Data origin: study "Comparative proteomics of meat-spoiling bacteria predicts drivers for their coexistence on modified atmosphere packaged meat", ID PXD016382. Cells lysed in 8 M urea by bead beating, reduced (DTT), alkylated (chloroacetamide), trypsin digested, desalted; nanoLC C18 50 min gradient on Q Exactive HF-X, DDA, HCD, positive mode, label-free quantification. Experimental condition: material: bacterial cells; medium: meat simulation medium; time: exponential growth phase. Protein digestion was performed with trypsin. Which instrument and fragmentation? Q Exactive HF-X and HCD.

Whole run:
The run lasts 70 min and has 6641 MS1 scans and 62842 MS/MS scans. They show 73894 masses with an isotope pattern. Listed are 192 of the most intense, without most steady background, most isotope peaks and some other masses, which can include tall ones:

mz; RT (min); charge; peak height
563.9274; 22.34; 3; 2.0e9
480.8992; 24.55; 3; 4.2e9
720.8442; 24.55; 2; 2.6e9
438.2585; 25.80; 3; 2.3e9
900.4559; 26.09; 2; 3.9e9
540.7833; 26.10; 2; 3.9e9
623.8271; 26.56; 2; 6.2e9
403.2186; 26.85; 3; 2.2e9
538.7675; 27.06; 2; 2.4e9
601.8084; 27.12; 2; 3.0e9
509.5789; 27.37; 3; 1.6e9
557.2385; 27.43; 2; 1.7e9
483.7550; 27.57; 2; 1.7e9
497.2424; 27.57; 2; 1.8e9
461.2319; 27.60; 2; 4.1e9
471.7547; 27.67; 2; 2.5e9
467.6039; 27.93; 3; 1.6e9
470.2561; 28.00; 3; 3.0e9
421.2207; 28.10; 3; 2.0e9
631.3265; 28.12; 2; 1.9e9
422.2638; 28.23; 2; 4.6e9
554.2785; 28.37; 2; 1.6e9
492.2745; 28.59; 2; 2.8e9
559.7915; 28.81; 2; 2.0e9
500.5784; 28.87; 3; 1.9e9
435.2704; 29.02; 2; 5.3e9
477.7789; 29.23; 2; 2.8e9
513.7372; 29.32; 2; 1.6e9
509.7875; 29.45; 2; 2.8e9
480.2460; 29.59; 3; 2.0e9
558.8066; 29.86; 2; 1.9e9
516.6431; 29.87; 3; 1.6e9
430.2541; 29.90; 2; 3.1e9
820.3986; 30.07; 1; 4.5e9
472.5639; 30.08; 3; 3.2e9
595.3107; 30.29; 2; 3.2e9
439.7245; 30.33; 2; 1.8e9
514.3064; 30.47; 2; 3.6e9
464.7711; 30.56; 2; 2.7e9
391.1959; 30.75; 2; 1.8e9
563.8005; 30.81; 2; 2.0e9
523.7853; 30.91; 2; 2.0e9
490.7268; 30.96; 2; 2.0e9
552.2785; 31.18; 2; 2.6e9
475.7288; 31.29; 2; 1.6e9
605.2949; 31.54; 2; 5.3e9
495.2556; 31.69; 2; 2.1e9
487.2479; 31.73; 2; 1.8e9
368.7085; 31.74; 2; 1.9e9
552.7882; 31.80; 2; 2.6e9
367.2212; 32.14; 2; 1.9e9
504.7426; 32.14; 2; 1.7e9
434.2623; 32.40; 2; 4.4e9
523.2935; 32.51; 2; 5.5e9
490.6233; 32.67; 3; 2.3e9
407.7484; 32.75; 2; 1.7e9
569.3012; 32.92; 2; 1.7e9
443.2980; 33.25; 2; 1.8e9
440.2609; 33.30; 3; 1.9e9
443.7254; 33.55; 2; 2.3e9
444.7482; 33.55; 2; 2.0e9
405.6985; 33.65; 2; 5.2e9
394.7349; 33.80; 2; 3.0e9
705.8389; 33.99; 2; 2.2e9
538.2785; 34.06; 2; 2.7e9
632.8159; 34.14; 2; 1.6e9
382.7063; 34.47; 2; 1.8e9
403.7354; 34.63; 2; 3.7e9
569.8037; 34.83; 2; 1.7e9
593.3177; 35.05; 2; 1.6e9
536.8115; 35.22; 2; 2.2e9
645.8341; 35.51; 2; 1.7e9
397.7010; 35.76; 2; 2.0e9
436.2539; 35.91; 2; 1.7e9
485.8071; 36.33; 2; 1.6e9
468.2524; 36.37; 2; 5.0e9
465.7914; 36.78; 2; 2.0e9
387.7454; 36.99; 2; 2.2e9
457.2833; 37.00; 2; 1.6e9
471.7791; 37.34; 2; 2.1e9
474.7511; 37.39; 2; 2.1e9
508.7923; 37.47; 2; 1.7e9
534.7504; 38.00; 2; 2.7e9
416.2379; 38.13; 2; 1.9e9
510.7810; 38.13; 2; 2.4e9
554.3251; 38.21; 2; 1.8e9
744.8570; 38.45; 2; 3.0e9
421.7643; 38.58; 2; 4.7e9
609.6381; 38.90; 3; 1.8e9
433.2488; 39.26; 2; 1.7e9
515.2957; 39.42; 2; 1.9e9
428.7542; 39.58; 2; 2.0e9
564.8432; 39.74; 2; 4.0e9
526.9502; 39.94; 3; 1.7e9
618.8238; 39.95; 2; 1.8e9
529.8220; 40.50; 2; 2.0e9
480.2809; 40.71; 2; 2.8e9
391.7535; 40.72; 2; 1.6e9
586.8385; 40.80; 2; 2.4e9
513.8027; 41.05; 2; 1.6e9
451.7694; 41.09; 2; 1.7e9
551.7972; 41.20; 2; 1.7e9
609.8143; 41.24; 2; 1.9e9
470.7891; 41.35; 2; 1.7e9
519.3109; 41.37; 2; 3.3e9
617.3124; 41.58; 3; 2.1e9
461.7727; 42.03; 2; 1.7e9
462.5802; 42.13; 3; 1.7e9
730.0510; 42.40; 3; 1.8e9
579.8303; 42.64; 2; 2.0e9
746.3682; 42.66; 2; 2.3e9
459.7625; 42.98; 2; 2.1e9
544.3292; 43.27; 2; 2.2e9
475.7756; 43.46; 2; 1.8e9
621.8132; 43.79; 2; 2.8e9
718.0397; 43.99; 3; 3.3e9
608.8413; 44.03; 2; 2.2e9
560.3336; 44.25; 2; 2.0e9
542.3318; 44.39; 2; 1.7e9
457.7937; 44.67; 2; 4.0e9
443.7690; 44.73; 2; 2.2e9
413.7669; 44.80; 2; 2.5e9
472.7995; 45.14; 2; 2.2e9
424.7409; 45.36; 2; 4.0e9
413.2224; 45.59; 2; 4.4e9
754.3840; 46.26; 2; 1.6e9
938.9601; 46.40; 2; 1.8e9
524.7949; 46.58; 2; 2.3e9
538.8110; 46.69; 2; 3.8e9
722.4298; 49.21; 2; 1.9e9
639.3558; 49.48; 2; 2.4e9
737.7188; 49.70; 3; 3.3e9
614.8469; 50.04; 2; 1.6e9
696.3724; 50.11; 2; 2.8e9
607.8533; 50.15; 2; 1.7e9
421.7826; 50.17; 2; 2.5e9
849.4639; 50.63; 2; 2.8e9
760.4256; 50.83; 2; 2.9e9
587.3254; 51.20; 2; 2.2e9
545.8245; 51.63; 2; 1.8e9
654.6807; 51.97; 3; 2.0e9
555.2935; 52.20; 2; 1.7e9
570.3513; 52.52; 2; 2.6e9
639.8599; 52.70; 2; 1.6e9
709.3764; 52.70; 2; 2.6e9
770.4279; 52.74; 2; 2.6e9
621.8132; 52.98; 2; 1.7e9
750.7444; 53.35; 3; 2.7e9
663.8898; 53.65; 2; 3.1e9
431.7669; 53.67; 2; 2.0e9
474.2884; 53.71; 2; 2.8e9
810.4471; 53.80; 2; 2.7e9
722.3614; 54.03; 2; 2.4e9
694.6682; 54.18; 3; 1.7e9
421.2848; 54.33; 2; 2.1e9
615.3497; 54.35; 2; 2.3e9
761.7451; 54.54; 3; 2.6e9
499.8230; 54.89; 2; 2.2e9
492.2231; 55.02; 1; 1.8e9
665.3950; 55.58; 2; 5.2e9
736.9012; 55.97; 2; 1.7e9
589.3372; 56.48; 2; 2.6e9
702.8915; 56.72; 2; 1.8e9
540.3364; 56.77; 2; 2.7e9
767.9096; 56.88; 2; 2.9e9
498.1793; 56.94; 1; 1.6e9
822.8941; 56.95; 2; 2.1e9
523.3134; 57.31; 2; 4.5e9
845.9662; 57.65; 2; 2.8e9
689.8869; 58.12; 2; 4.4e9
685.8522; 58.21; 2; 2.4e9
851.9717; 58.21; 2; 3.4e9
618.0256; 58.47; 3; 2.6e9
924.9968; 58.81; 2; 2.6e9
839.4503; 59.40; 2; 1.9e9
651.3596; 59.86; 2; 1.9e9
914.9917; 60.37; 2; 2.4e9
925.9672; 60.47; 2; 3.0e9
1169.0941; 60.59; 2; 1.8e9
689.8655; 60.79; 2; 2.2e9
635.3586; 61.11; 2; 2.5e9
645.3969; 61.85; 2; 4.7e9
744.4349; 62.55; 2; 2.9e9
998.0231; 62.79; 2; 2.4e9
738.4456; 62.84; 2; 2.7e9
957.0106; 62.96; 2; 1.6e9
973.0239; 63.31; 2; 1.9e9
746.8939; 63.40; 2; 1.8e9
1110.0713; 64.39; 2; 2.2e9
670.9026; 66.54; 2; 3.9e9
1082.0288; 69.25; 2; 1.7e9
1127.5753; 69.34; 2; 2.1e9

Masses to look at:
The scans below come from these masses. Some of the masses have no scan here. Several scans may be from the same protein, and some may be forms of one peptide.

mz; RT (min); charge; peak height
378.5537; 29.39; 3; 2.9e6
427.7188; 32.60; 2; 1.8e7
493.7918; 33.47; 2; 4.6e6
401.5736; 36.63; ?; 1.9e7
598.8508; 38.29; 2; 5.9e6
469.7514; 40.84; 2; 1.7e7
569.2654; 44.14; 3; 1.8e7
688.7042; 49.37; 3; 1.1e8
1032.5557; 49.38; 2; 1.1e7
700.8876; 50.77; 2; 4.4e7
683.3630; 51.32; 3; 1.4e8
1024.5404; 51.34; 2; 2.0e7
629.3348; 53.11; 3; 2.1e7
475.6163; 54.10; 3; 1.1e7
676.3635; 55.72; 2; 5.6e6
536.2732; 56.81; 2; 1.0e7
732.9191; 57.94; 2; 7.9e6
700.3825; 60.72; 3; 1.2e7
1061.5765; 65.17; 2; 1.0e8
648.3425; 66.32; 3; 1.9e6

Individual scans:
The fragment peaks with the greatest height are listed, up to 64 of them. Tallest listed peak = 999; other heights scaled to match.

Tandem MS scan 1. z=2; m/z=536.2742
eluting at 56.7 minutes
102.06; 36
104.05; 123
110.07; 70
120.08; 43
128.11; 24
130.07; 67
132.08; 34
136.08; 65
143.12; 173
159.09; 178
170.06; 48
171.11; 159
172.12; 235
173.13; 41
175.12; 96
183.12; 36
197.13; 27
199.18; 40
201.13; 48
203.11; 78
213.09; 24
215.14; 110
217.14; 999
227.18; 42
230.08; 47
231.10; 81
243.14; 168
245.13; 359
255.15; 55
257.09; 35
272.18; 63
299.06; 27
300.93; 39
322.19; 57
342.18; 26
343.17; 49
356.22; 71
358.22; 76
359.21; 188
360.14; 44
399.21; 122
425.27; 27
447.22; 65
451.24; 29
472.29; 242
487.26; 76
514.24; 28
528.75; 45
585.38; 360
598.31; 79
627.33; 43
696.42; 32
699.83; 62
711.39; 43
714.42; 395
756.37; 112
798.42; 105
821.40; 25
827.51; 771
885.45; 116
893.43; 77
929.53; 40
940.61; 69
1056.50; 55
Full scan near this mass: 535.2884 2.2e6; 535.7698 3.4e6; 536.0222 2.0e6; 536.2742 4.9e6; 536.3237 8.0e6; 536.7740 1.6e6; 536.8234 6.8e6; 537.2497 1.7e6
Proposed peptide: WSSLFEFR (confidence 0.90)
Source protein: Oleate hydratase (RAK27_11635, A0AAW9K542)
Explained peaks:
imm W	159.09
y7	885.45
y6	798.42
y1	175.12
y4	598.31
y2	322.19
y5	711.39
imm F	120.08
imm E	102.06
y3	451.24
Another precursor seems to contribute: MILEILSPR (2+, m/z 536.32): b2 245.13, y2 272.18, b3 358.22, y3 359.21, y4 472.29, b4 487.26, y5 585.38, y6 714.42, y7 827.51

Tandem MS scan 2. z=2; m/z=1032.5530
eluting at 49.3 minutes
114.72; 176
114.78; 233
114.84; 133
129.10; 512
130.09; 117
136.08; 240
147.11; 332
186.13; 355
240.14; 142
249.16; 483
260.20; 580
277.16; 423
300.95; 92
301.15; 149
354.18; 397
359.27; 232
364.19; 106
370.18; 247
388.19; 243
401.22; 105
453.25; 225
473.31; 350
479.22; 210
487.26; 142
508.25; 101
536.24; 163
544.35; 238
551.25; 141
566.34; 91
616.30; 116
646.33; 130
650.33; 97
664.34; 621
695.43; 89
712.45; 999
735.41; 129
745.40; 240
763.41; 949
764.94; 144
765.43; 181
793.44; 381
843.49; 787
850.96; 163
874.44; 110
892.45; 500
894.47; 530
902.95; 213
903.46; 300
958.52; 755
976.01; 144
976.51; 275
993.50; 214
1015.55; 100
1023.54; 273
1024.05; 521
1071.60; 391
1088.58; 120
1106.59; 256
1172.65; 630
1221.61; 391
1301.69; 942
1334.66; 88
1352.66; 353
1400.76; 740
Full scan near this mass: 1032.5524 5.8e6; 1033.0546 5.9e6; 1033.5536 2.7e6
Proposed peptide: IYSDGKVETIDMPAANVLK (confidence 0.99)
Source protein: Phosphoglucomutase (RAK27_08770, A0AAW9K4Y3)
Explained peaks:
y7	712.45
b7	763.41
y12	1301.69
y8	843.49
y9	958.52
y13	1400.76
y11	1172.65
b6	664.34
y2	260.20
y17++	894.47
precursor-H2O++ isotope	1024.05
y1-H2O	129.10
b8	892.45
a2	249.16
b2	277.16
internal-PAAN	354.18
y10	1071.60
b11	1221.61
y15++	793.44
internal-GK	186.13
b12	1352.66
y4	473.31
y1	147.11
b17++ isotope	903.46
y18++ isotope	976.51
precursor-H2O++	1023.54
b10	1106.59
internal-SDGK	388.19
imm Y	136.08
b7-H2O	745.40
y5	544.35
y3	359.27
internal-PAANV	453.25
b9	993.50
b17++	902.95
b4	479.22
b5	536.24
y16++	850.96
internal-DGK	301.15
y18++	976.01
y14++	764.94
internal-PAA	240.14
b6-H2O	646.33
a7	735.41
b10-H2O	1088.58
y1-NH3	130.09
b8-H2O	874.44
b3	364.19
a5	508.25
internal-PAANVL	566.34

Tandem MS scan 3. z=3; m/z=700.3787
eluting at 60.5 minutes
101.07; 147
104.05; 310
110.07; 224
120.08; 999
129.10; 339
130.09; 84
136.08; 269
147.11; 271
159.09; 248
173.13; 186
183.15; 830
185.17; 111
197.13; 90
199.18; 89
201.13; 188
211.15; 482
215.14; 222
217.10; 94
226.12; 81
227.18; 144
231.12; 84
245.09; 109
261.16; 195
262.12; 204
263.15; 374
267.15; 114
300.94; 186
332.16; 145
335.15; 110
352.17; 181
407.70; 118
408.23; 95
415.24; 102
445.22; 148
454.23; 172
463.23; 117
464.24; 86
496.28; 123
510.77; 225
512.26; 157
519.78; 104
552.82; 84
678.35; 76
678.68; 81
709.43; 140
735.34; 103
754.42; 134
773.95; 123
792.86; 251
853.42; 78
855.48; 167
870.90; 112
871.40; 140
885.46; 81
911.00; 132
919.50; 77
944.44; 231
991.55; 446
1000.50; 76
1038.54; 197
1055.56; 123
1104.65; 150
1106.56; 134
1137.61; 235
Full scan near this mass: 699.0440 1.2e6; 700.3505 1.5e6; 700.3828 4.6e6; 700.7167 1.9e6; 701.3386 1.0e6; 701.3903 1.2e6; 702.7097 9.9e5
Proposed peptide: FNQYESLILPLKDYLDK (confidence 0.90)
Source protein: Oleate hydratase (RAK27_11635, A0AAW9K542)
Explained peaks:
imm F	120.08
y8	991.55
y1-H2O	129.10
y1	147.11
imm Y	136.08
b2	262.12
y14++	855.48
y9	1104.65
imm Q	101.07
y12++	709.43
y15-NH3++	911.00
y13++	773.95
y8++	496.28
b2-NH3	245.09
y1-NH3	130.09
y9++	552.82
b15++	919.50

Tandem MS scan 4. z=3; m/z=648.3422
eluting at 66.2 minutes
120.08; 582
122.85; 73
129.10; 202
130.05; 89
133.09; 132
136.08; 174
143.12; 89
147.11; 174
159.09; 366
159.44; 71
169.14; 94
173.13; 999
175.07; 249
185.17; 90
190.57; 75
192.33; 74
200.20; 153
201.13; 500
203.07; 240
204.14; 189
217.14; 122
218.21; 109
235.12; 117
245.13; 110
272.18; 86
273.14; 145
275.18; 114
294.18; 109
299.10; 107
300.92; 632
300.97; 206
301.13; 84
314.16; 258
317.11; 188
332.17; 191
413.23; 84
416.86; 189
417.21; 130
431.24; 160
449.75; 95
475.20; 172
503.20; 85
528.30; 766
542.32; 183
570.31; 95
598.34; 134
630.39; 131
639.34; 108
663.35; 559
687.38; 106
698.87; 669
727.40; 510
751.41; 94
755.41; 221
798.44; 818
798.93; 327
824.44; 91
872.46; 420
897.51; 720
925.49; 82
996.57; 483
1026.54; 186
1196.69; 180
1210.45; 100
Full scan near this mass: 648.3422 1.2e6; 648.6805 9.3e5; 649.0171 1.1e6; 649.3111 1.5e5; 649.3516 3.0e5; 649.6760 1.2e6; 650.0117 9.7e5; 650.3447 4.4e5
Proposed peptide: DSNWLMSIVVAAQPHFK (confidence 0.99)
Source protein: Oleate hydratase (RAK27_11635, A0AAW9K542)
Explained peaks:
y7	798.44
y4	528.30
y8	897.51
imm F	120.08
y6	727.40
y9	996.57
imm W	159.09
internal-LMS-H2O	314.16
a2	175.07
b2	203.07
y1-H2O	129.10
internal-LMS	332.17
b3	317.11
y11	1196.69
y1	147.11
a4	475.20
internal-MSIV	431.24
y2	294.18
y5-NH3	639.34
b3-H2O	299.10
b4	503.20
y3-H2O	413.23
Another precursor seems to contribute: SIFSIAGEITTHAQAAAAGK (3+, m/z 648.68): b2 201.13, y2 204.14, y3 275.18, y8 687.38, y9 824.44, y10 925.49, y11 1026.54

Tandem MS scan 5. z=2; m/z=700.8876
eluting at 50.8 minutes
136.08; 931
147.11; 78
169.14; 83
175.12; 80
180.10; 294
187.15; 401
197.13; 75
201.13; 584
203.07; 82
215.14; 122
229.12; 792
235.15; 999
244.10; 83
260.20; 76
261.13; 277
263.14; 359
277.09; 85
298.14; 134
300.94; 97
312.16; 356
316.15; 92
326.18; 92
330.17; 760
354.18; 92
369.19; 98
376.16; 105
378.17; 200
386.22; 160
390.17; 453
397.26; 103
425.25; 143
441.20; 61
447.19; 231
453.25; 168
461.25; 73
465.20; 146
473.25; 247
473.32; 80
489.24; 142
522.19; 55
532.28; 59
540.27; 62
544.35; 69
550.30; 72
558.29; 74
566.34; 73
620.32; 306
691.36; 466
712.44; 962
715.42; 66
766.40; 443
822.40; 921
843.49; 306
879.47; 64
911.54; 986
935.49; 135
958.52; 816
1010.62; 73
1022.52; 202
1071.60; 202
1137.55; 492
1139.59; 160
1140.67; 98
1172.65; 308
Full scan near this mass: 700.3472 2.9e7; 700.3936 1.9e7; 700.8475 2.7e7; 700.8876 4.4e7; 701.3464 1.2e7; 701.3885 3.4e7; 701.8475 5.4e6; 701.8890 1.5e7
Compared with scan 2, this peptide measures about 663.33 Da lighter. The peaks in common include scan 2's y2, y4, y5, y7, y8, y9, y10 and y11. Moved by the same mass: scan 2's b8 to 229.12 (b2 here), b9 to 330.17 (b3 here).
Proposed peptide: VETIDMPAANVLK (confidence 0.99)
Source protein: Phosphoglucomutase (RAK27_08770, A0AAW9K4Y3)
Explained peaks:
y7	712.44
y9	958.52
b2	229.12
b3	330.17
a2	201.13
b3-H2O	312.16
y11	1172.65
y8	843.49
y10	1071.60
internal-PAANV	453.25
b4-H2O	425.25
internal-PAAN	354.18
y4	473.32
y1	147.11
y2	260.20
internal-PAANVL	566.34
y5	544.35
b5-H2O	540.27
Another precursor seems to contribute: YVDSIMAFSPNR (2+, m/z 700.35): y1 175.12, b2 263.14, b3 378.17, y3 386.22, b4 465.20, y4 473.25, y5 620.32, y6 691.36, y7 822.40, y8 935.49, y9 1022.52, y10 1137.55

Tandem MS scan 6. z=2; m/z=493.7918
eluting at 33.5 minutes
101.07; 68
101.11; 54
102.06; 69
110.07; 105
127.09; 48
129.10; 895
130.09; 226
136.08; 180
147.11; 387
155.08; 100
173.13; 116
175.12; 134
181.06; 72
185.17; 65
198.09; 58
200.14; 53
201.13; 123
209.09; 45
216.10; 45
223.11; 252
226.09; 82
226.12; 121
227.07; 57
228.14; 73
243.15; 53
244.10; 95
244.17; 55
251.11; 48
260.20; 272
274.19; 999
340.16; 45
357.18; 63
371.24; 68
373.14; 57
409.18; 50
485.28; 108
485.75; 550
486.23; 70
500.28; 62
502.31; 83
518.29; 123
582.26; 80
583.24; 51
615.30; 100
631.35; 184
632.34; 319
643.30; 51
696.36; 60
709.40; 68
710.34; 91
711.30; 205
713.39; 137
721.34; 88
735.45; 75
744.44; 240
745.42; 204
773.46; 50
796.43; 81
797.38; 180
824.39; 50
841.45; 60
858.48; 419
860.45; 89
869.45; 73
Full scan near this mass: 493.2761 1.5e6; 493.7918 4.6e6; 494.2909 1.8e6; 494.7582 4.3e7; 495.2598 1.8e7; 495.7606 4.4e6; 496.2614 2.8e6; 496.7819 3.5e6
Proposed peptide: NKNQELLK (confidence 0.45); alternatively NKIEQVQK (confidence 0.15)
Explained peaks for the first candidate:
y1-H2O	129.10
y1	147.11
y2	260.20
y6	744.44
y1-NH3	130.09
b2-NH3	226.12
precursor-NH3++	485.28
imm E	102.06
imm Q	101.07
imm K	101.11
b2	243.15

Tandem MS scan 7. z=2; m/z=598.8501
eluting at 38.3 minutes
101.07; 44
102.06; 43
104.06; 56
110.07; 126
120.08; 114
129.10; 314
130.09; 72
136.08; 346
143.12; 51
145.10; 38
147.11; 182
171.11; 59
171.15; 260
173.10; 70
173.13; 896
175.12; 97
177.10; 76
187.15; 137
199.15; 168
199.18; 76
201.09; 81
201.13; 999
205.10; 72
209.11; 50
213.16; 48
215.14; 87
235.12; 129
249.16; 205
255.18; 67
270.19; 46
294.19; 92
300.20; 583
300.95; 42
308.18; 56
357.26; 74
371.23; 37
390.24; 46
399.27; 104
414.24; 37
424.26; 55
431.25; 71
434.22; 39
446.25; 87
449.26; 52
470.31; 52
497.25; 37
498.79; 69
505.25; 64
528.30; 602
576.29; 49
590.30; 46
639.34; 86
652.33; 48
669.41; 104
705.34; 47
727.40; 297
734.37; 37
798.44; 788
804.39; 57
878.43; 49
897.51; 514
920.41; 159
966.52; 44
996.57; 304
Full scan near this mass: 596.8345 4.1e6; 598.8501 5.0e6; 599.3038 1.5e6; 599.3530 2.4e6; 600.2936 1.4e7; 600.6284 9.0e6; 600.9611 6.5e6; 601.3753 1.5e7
Against scan 4, this peptide measures about 746.32 Da lighter. Recurring here: scan 4's y1, y2, y4, y6, y7, y8 and y9.
Proposed peptide: SIVVAAQPHFK (confidence 0.99)
Source protein: Oleate hydratase (RAK27_11635, A0AAW9K542)
Explained peaks:
b2	201.13
a2	173.13
y7	798.44
y4	528.30
b3	300.20
y8	897.51
y1-H2O	129.10
y9	996.57
y6	727.40
internal-VV-CO	171.15
y1	147.11
internal-VV	199.15
internal-PH	235.12
imm H	110.07
imm F	120.08
b4	399.27
y2	294.19
y5-NH3	639.34
y1-NH3	130.09
y3	431.25
y9++	498.79
internal-VA	171.11
y8++	449.26
b5	470.31
internal-VA-CO	143.12
internal-IV	213.16
internal-VVA	270.19
imm Q	101.07

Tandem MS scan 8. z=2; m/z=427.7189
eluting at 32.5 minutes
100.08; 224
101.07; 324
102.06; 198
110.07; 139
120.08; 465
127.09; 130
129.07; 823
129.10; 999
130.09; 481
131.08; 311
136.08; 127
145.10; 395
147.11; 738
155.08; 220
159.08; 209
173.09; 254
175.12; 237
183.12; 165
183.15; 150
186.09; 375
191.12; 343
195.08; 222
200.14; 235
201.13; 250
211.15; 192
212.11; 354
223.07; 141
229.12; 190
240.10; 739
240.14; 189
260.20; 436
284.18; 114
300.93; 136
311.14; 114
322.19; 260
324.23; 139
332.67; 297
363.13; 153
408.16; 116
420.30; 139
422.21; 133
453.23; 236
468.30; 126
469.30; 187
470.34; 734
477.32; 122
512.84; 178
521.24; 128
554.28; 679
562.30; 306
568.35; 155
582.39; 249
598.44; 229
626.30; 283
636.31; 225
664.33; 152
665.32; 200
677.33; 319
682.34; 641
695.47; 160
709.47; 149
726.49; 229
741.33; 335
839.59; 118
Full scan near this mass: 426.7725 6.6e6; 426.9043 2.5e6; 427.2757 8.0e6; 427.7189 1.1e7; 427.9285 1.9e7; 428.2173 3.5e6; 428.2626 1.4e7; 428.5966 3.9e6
Proposed peptide: ATQTMFR (confidence 0.99)
Source protein: Oleate hydratase (RAK27_11635, A0AAW9K542)
Explained peaks:
y4	554.28
y5	682.34
imm F	120.08
a2	145.10
imm Q	101.07
y5-H2O++	332.67
y2	322.19
b2	173.09
y1	175.12
y3	453.23
b2-H2O	155.08
y5-NH3	665.32
y5-H2O	664.33

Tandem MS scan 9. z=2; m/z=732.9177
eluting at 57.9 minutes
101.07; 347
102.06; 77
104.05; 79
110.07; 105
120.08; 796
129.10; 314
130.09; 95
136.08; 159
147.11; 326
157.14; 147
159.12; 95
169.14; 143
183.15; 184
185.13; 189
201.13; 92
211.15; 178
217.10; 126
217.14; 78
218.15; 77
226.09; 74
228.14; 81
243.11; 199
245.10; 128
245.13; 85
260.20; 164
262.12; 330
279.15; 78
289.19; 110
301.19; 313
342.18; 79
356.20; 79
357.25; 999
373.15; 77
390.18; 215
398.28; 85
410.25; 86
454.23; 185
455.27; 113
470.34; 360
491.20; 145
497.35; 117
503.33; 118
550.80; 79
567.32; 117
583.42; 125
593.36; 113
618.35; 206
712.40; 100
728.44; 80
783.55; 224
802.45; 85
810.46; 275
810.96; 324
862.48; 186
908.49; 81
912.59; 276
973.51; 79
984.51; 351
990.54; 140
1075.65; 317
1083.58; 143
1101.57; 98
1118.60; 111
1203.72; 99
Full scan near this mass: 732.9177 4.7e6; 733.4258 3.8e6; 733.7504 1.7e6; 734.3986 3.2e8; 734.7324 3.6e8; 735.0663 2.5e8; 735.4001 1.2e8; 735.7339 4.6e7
Relative to scan 3, this peptide measures about 634.29 Da lighter. The peaks in common include that scan's b2 and y1. Moved by the same mass: scan 3's y8 to 357.25 (y3 here).
Proposed peptide: FNQYESLILPLK (confidence 0.99)
Source protein: Oleate hydratase (RAK27_11635, A0AAW9K542)
Explained peaks:
y3	357.25
imm F	120.08
y4	470.34
imm Q	101.07
b2	262.12
y1	147.11
y9	1075.65
y1-H2O	129.10
y8	912.59
y7	783.55
b3	390.18
internal-NQ	243.11
internal-LP-CO	183.15
internal-LP	211.15
y2	260.20
imm Y	136.08
b2-NH3	245.10
y5	583.42
y10-H2O++	593.36
y10	1203.72
y1-NH3	130.09
internal-SL	201.13
imm E	102.06
b3-NH3	373.15

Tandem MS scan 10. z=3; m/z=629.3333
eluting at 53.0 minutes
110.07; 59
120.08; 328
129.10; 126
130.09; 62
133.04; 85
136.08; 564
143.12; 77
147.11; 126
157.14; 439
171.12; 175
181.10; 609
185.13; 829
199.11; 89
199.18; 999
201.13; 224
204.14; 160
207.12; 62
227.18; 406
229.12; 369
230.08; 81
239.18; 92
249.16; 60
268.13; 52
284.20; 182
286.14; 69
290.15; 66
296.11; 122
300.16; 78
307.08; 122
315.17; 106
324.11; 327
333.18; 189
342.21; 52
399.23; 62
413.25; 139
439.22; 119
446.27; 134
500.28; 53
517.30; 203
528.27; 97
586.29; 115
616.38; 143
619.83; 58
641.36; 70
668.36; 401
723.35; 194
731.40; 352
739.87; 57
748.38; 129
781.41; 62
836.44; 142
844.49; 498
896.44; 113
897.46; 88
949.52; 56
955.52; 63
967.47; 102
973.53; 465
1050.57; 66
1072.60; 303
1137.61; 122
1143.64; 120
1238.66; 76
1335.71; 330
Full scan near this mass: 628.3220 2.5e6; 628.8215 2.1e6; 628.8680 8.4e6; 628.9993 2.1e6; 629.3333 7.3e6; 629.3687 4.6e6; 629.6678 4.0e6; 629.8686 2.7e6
Proposed peptide: none found

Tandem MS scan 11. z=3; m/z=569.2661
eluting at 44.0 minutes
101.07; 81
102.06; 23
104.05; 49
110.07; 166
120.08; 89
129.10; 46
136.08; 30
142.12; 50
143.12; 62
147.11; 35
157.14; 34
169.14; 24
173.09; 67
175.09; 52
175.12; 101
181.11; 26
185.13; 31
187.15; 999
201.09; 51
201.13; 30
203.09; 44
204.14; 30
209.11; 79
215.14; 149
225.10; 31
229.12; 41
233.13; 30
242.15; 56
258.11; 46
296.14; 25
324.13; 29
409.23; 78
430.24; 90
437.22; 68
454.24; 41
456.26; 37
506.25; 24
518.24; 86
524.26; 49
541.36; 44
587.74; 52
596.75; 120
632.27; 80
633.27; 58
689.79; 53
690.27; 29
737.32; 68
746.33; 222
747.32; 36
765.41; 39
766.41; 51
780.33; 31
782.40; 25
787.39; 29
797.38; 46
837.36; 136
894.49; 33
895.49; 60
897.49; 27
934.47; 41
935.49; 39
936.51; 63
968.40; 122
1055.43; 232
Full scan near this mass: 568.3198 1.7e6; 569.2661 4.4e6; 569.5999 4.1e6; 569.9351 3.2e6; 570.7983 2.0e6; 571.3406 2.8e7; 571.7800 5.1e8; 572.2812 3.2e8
Proposed peptide: TILDAHSMGFDNNDR (confidence 0.99)
Source protein: Oleate hydratase (RAK27_11635, A0AAW9K542)
Explained peaks:
a2	187.15
y9	1055.43
y13++	746.33
imm H	110.07
b2	215.14
y7	837.36
y8	968.40
y10++	596.75
y1	175.12
imm F	120.08
y4	518.24
y11++	632.27
internal-AH	209.11
internal-LDAH	437.22
y13-H2O++	737.32
y5	633.27
y12++	689.79
y10-H2O++	587.74
imm M	104.05
internal-LD	229.12
internal-HS	225.10
y6	780.33
internal-LD-CO	201.13
internal-DAH	324.13
internal-AH-CO	181.11
internal-AHS	296.14

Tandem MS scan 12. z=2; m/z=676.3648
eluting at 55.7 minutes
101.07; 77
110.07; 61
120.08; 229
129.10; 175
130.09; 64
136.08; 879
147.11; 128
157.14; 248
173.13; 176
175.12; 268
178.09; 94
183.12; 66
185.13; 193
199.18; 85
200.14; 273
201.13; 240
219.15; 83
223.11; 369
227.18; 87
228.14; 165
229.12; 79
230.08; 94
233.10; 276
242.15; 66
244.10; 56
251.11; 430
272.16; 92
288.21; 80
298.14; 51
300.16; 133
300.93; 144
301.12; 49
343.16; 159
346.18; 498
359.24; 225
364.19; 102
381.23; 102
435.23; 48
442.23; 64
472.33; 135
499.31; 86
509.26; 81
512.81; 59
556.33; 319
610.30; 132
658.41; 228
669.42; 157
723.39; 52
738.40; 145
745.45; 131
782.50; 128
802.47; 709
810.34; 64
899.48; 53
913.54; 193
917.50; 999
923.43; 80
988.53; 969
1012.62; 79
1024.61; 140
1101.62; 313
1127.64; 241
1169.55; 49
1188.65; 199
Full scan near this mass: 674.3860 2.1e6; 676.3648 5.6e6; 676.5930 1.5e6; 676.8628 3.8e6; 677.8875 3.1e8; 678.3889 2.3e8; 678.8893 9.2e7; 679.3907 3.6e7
Proposed peptide: YSLADGSWIAIR (confidence 0.99)
Source protein: Phosphoglucomutase (RAK27_08770, A0AAW9K4Y3)
Explained peaks:
y8	917.50
y9	988.53
imm Y	136.08
y7	802.47
b3-H2O	346.18
b2	251.11
a2	223.11
y10	1101.62
b2-H2O	233.10
y1	175.12
internal-LA-CO	157.14
internal-SL	201.13
y5	658.41
y3	359.24
y11	1188.65
internal-LA	185.13
internal-SL-CO	173.13
y4	472.33
internal-LAD	300.16
y6	745.45
b3	364.19
internal-SLA	272.16
y2	288.21
internal-SL-H2O	183.12
internal-ADG	244.10
y8-H2O	899.48
b4	435.23

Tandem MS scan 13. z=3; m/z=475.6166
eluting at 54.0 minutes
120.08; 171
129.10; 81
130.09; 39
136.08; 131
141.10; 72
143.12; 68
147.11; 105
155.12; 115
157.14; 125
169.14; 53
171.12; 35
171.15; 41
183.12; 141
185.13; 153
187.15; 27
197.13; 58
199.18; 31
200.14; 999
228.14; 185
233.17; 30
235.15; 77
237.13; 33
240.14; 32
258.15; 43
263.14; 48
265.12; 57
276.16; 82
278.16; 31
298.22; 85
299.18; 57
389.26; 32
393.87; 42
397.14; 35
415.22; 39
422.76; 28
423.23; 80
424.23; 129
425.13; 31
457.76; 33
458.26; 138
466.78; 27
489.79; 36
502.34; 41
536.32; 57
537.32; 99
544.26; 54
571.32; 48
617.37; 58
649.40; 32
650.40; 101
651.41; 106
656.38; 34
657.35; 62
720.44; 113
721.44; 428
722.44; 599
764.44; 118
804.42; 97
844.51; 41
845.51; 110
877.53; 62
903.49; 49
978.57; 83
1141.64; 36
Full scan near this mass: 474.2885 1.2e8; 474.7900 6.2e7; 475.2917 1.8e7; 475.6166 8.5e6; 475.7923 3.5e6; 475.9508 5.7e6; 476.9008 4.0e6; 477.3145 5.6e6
Proposed peptide: IAVYTLFDINKK (confidence 0.99)
Source protein: Oleate hydratase (RAK27_11635, A0AAW9K542)
Explained peaks:
imm F	120.08
b2	185.13
imm Y	136.08
a2	157.14
y6	764.44
y1	147.11
y8	978.57
y1-H2O	129.10
y7	877.53
y5	617.37
y9++	571.32
y4	502.34
y1-NH3	130.09
y8++	489.79
y9	1141.64
y11++	656.38
y3	389.26
Another precursor seems to contribute: NIALLFEK (2+, m/z 474.29): b2 228.14, y2 276.16, b3 299.18, y3 423.23, y4 536.32, y5 649.40, y6 720.44

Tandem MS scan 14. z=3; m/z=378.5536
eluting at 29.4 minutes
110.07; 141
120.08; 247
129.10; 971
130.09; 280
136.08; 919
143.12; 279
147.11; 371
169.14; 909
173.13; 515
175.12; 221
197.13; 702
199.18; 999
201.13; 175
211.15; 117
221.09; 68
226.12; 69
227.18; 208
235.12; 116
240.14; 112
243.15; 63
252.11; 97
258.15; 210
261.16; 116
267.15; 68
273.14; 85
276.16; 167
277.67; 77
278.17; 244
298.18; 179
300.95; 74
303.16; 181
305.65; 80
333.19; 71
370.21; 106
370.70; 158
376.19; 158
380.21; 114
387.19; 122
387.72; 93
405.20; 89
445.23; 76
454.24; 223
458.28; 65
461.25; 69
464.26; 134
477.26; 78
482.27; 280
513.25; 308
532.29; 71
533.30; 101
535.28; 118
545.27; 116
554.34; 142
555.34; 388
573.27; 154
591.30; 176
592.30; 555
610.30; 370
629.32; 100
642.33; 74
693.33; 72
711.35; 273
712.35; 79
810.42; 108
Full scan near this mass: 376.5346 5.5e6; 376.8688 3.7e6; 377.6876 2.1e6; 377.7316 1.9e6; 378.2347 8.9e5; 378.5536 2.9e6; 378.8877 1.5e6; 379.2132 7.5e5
Proposed peptide: IIPVTPHNKD (confidence 0.99)
Source protein: Oleate hydratase (RAK27_11635, A0AAW9K542)
Explained peaks:
a2	199.18
y5	610.30
y4	513.25
y6	711.35
y8++	454.24
b2	227.18
y8+++	303.16
internal-PVT	298.18
y3	376.19
imm H	110.07
internal-HNK	380.21
y7	810.42
y5++	305.65
internal-PHNK	477.26
y8-H2O++	445.23
y6-H2O	693.33
internal-PVTPH	532.29

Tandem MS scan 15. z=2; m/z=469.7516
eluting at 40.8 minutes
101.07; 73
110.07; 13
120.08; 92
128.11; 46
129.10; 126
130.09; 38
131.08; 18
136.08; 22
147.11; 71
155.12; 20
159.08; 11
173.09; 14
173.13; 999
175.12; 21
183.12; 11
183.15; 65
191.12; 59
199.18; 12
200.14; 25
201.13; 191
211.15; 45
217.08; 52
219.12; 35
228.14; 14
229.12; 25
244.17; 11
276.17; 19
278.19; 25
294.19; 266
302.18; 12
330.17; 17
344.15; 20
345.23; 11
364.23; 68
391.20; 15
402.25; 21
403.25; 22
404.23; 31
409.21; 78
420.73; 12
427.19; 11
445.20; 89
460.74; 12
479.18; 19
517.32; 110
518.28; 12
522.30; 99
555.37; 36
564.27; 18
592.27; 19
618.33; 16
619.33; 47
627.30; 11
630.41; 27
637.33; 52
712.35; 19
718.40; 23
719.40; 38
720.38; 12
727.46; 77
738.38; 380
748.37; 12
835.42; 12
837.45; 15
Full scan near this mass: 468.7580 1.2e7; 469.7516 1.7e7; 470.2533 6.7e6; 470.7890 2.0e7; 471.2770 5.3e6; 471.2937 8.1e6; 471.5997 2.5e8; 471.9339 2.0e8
Proposed peptide: TVTDIDFK (confidence 0.99)
Source protein: Oleate hydratase (RAK27_11635, A0AAW9K542)
Explained peaks:
a2	173.13
y6	738.38
y2	294.19
b2	201.13
y1-H2O	129.10
y4	522.30
imm F	120.08
internal-TDID	445.20
y3	409.21
y1	147.11
y5	637.33
internal-TD	217.08
y1-NH3	130.09
internal-DI	229.12
internal-DID	344.15
y2-H2O	276.17
internal-TDI	330.17
y3-H2O	391.20
y7	837.45
precursor-H2O++	460.74
b3	302.18
b6-H2O	627.30
b2-H2O	183.12

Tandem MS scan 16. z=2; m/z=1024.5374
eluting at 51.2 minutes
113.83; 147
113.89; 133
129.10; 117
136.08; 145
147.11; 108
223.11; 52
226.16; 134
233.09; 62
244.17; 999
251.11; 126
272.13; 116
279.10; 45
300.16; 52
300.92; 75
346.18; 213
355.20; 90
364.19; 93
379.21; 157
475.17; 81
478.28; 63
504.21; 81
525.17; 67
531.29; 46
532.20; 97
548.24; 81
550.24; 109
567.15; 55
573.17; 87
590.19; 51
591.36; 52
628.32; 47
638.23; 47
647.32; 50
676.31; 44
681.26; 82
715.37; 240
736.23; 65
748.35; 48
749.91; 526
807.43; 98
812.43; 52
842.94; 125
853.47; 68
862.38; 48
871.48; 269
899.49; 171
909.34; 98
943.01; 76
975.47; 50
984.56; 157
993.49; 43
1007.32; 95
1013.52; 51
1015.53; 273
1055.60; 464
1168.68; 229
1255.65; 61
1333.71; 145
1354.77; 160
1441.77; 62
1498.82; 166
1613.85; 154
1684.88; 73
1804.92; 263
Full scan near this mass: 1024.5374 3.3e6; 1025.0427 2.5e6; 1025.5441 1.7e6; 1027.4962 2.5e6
Compared with scan 12, this peptide measures about 696.35 Da heavier. The peaks in common include scan 12's b2 and b3. Shifted by that mass: scan 12's y1 to 871.48 (y8 here), y2 to 984.56 (y9 here), y3 to 1055.60 (y10 here), y4 to 1168.68 (y11 here), y5 to 1354.77 (y12 here).
Proposed peptide: YSLADGSWIAIRPSGTEPK (confidence 0.99)
Source protein: Phosphoglucomutase (RAK27_08770, A0AAW9K4Y3)
Explained peaks:
y2	244.17
y14++	749.91
y10	1055.60
precursor-H2O++	1015.53
y8	871.48
b17	1804.92
y7	715.37
y11	1168.68
b3-H2O	346.18
y17++	899.49
y14	1498.82
y12	1354.77
y9	984.56
y15	1613.85
imm Y	136.08
b12	1333.71
y2-H2O	226.16
b2	251.11
y16++	842.94
y1-H2O	129.10
y1	147.11
y15++	807.43
b3	364.19
y3-H2O	355.20
y18++	943.01
y16	1684.88
y8-H2O	853.47
b2-H2O	233.09
internal-LAD	300.16
a2	223.11
b9-H2O	975.47
b8-H2O	862.38
y5	531.29
b7-H2O	676.31
b9	993.49

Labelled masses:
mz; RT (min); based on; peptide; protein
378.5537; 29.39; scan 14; IIPVTPHNKD; Oleate hydratase (A0AAW9K542)
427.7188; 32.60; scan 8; ATQTMFR; Oleate hydratase (A0AAW9K542)
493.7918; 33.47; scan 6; NKNQELLK (only a guess); -
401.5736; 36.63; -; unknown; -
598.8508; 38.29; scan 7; SIVVAAQPHFK; Oleate hydratase (A0AAW9K542)
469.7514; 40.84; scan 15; TVTDIDFK; Oleate hydratase (A0AAW9K542)
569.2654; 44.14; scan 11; TILDAHSMGFDNNDR; Oleate hydratase (A0AAW9K542)
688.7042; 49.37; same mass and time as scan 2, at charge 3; IYSDGKVETIDMPAANVLK; Phosphoglucomutase (A0AAW9K4Y3)
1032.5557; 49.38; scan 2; IYSDGKVETIDMPAANVLK; Phosphoglucomutase (A0AAW9K4Y3)
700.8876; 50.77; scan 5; VETIDMPAANVLK; Phosphoglucomutase (A0AAW9K4Y3)
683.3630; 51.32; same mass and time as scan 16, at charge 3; YSLADGSWIAIRPSGTEPK; Phosphoglucomutase (A0AAW9K4Y3)
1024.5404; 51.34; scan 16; YSLADGSWIAIRPSGTEPK; Phosphoglucomutase (A0AAW9K4Y3)
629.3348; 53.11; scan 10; unknown; -
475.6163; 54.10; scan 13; IAVYTLFDINKK; Oleate hydratase (A0AAW9K542)
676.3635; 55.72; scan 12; YSLADGSWIAIR; Phosphoglucomutase (A0AAW9K4Y3)
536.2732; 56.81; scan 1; WSSLFEFR; Oleate hydratase (A0AAW9K542)
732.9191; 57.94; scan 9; FNQYESLILPLK; Oleate hydratase (A0AAW9K542)
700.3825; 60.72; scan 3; FNQYESLILPLKDYLDK; Oleate hydratase (A0AAW9K542)
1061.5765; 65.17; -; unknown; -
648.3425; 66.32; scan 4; DSNWLMSIVVAAQPHFK; Oleate hydratase (A0AAW9K542)

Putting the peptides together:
- Scans 1, 3, 4, 7, 8, 9, 11, 13, 14 and 15: 10 peptides of Oleate hydratase (RAK27_11635, A0AAW9K542). These scans cover residues 159-173, 218-225, 249-265, 275-282, 400-416, 532-553 and 560-566 of its 566 residues.
- Scans 2, 5, 12 and 16: 4 peptides of Phosphoglucomutase (RAK27_08770, A0AAW9K4Y3). These scans cover residues 506-543 of its 575 residues.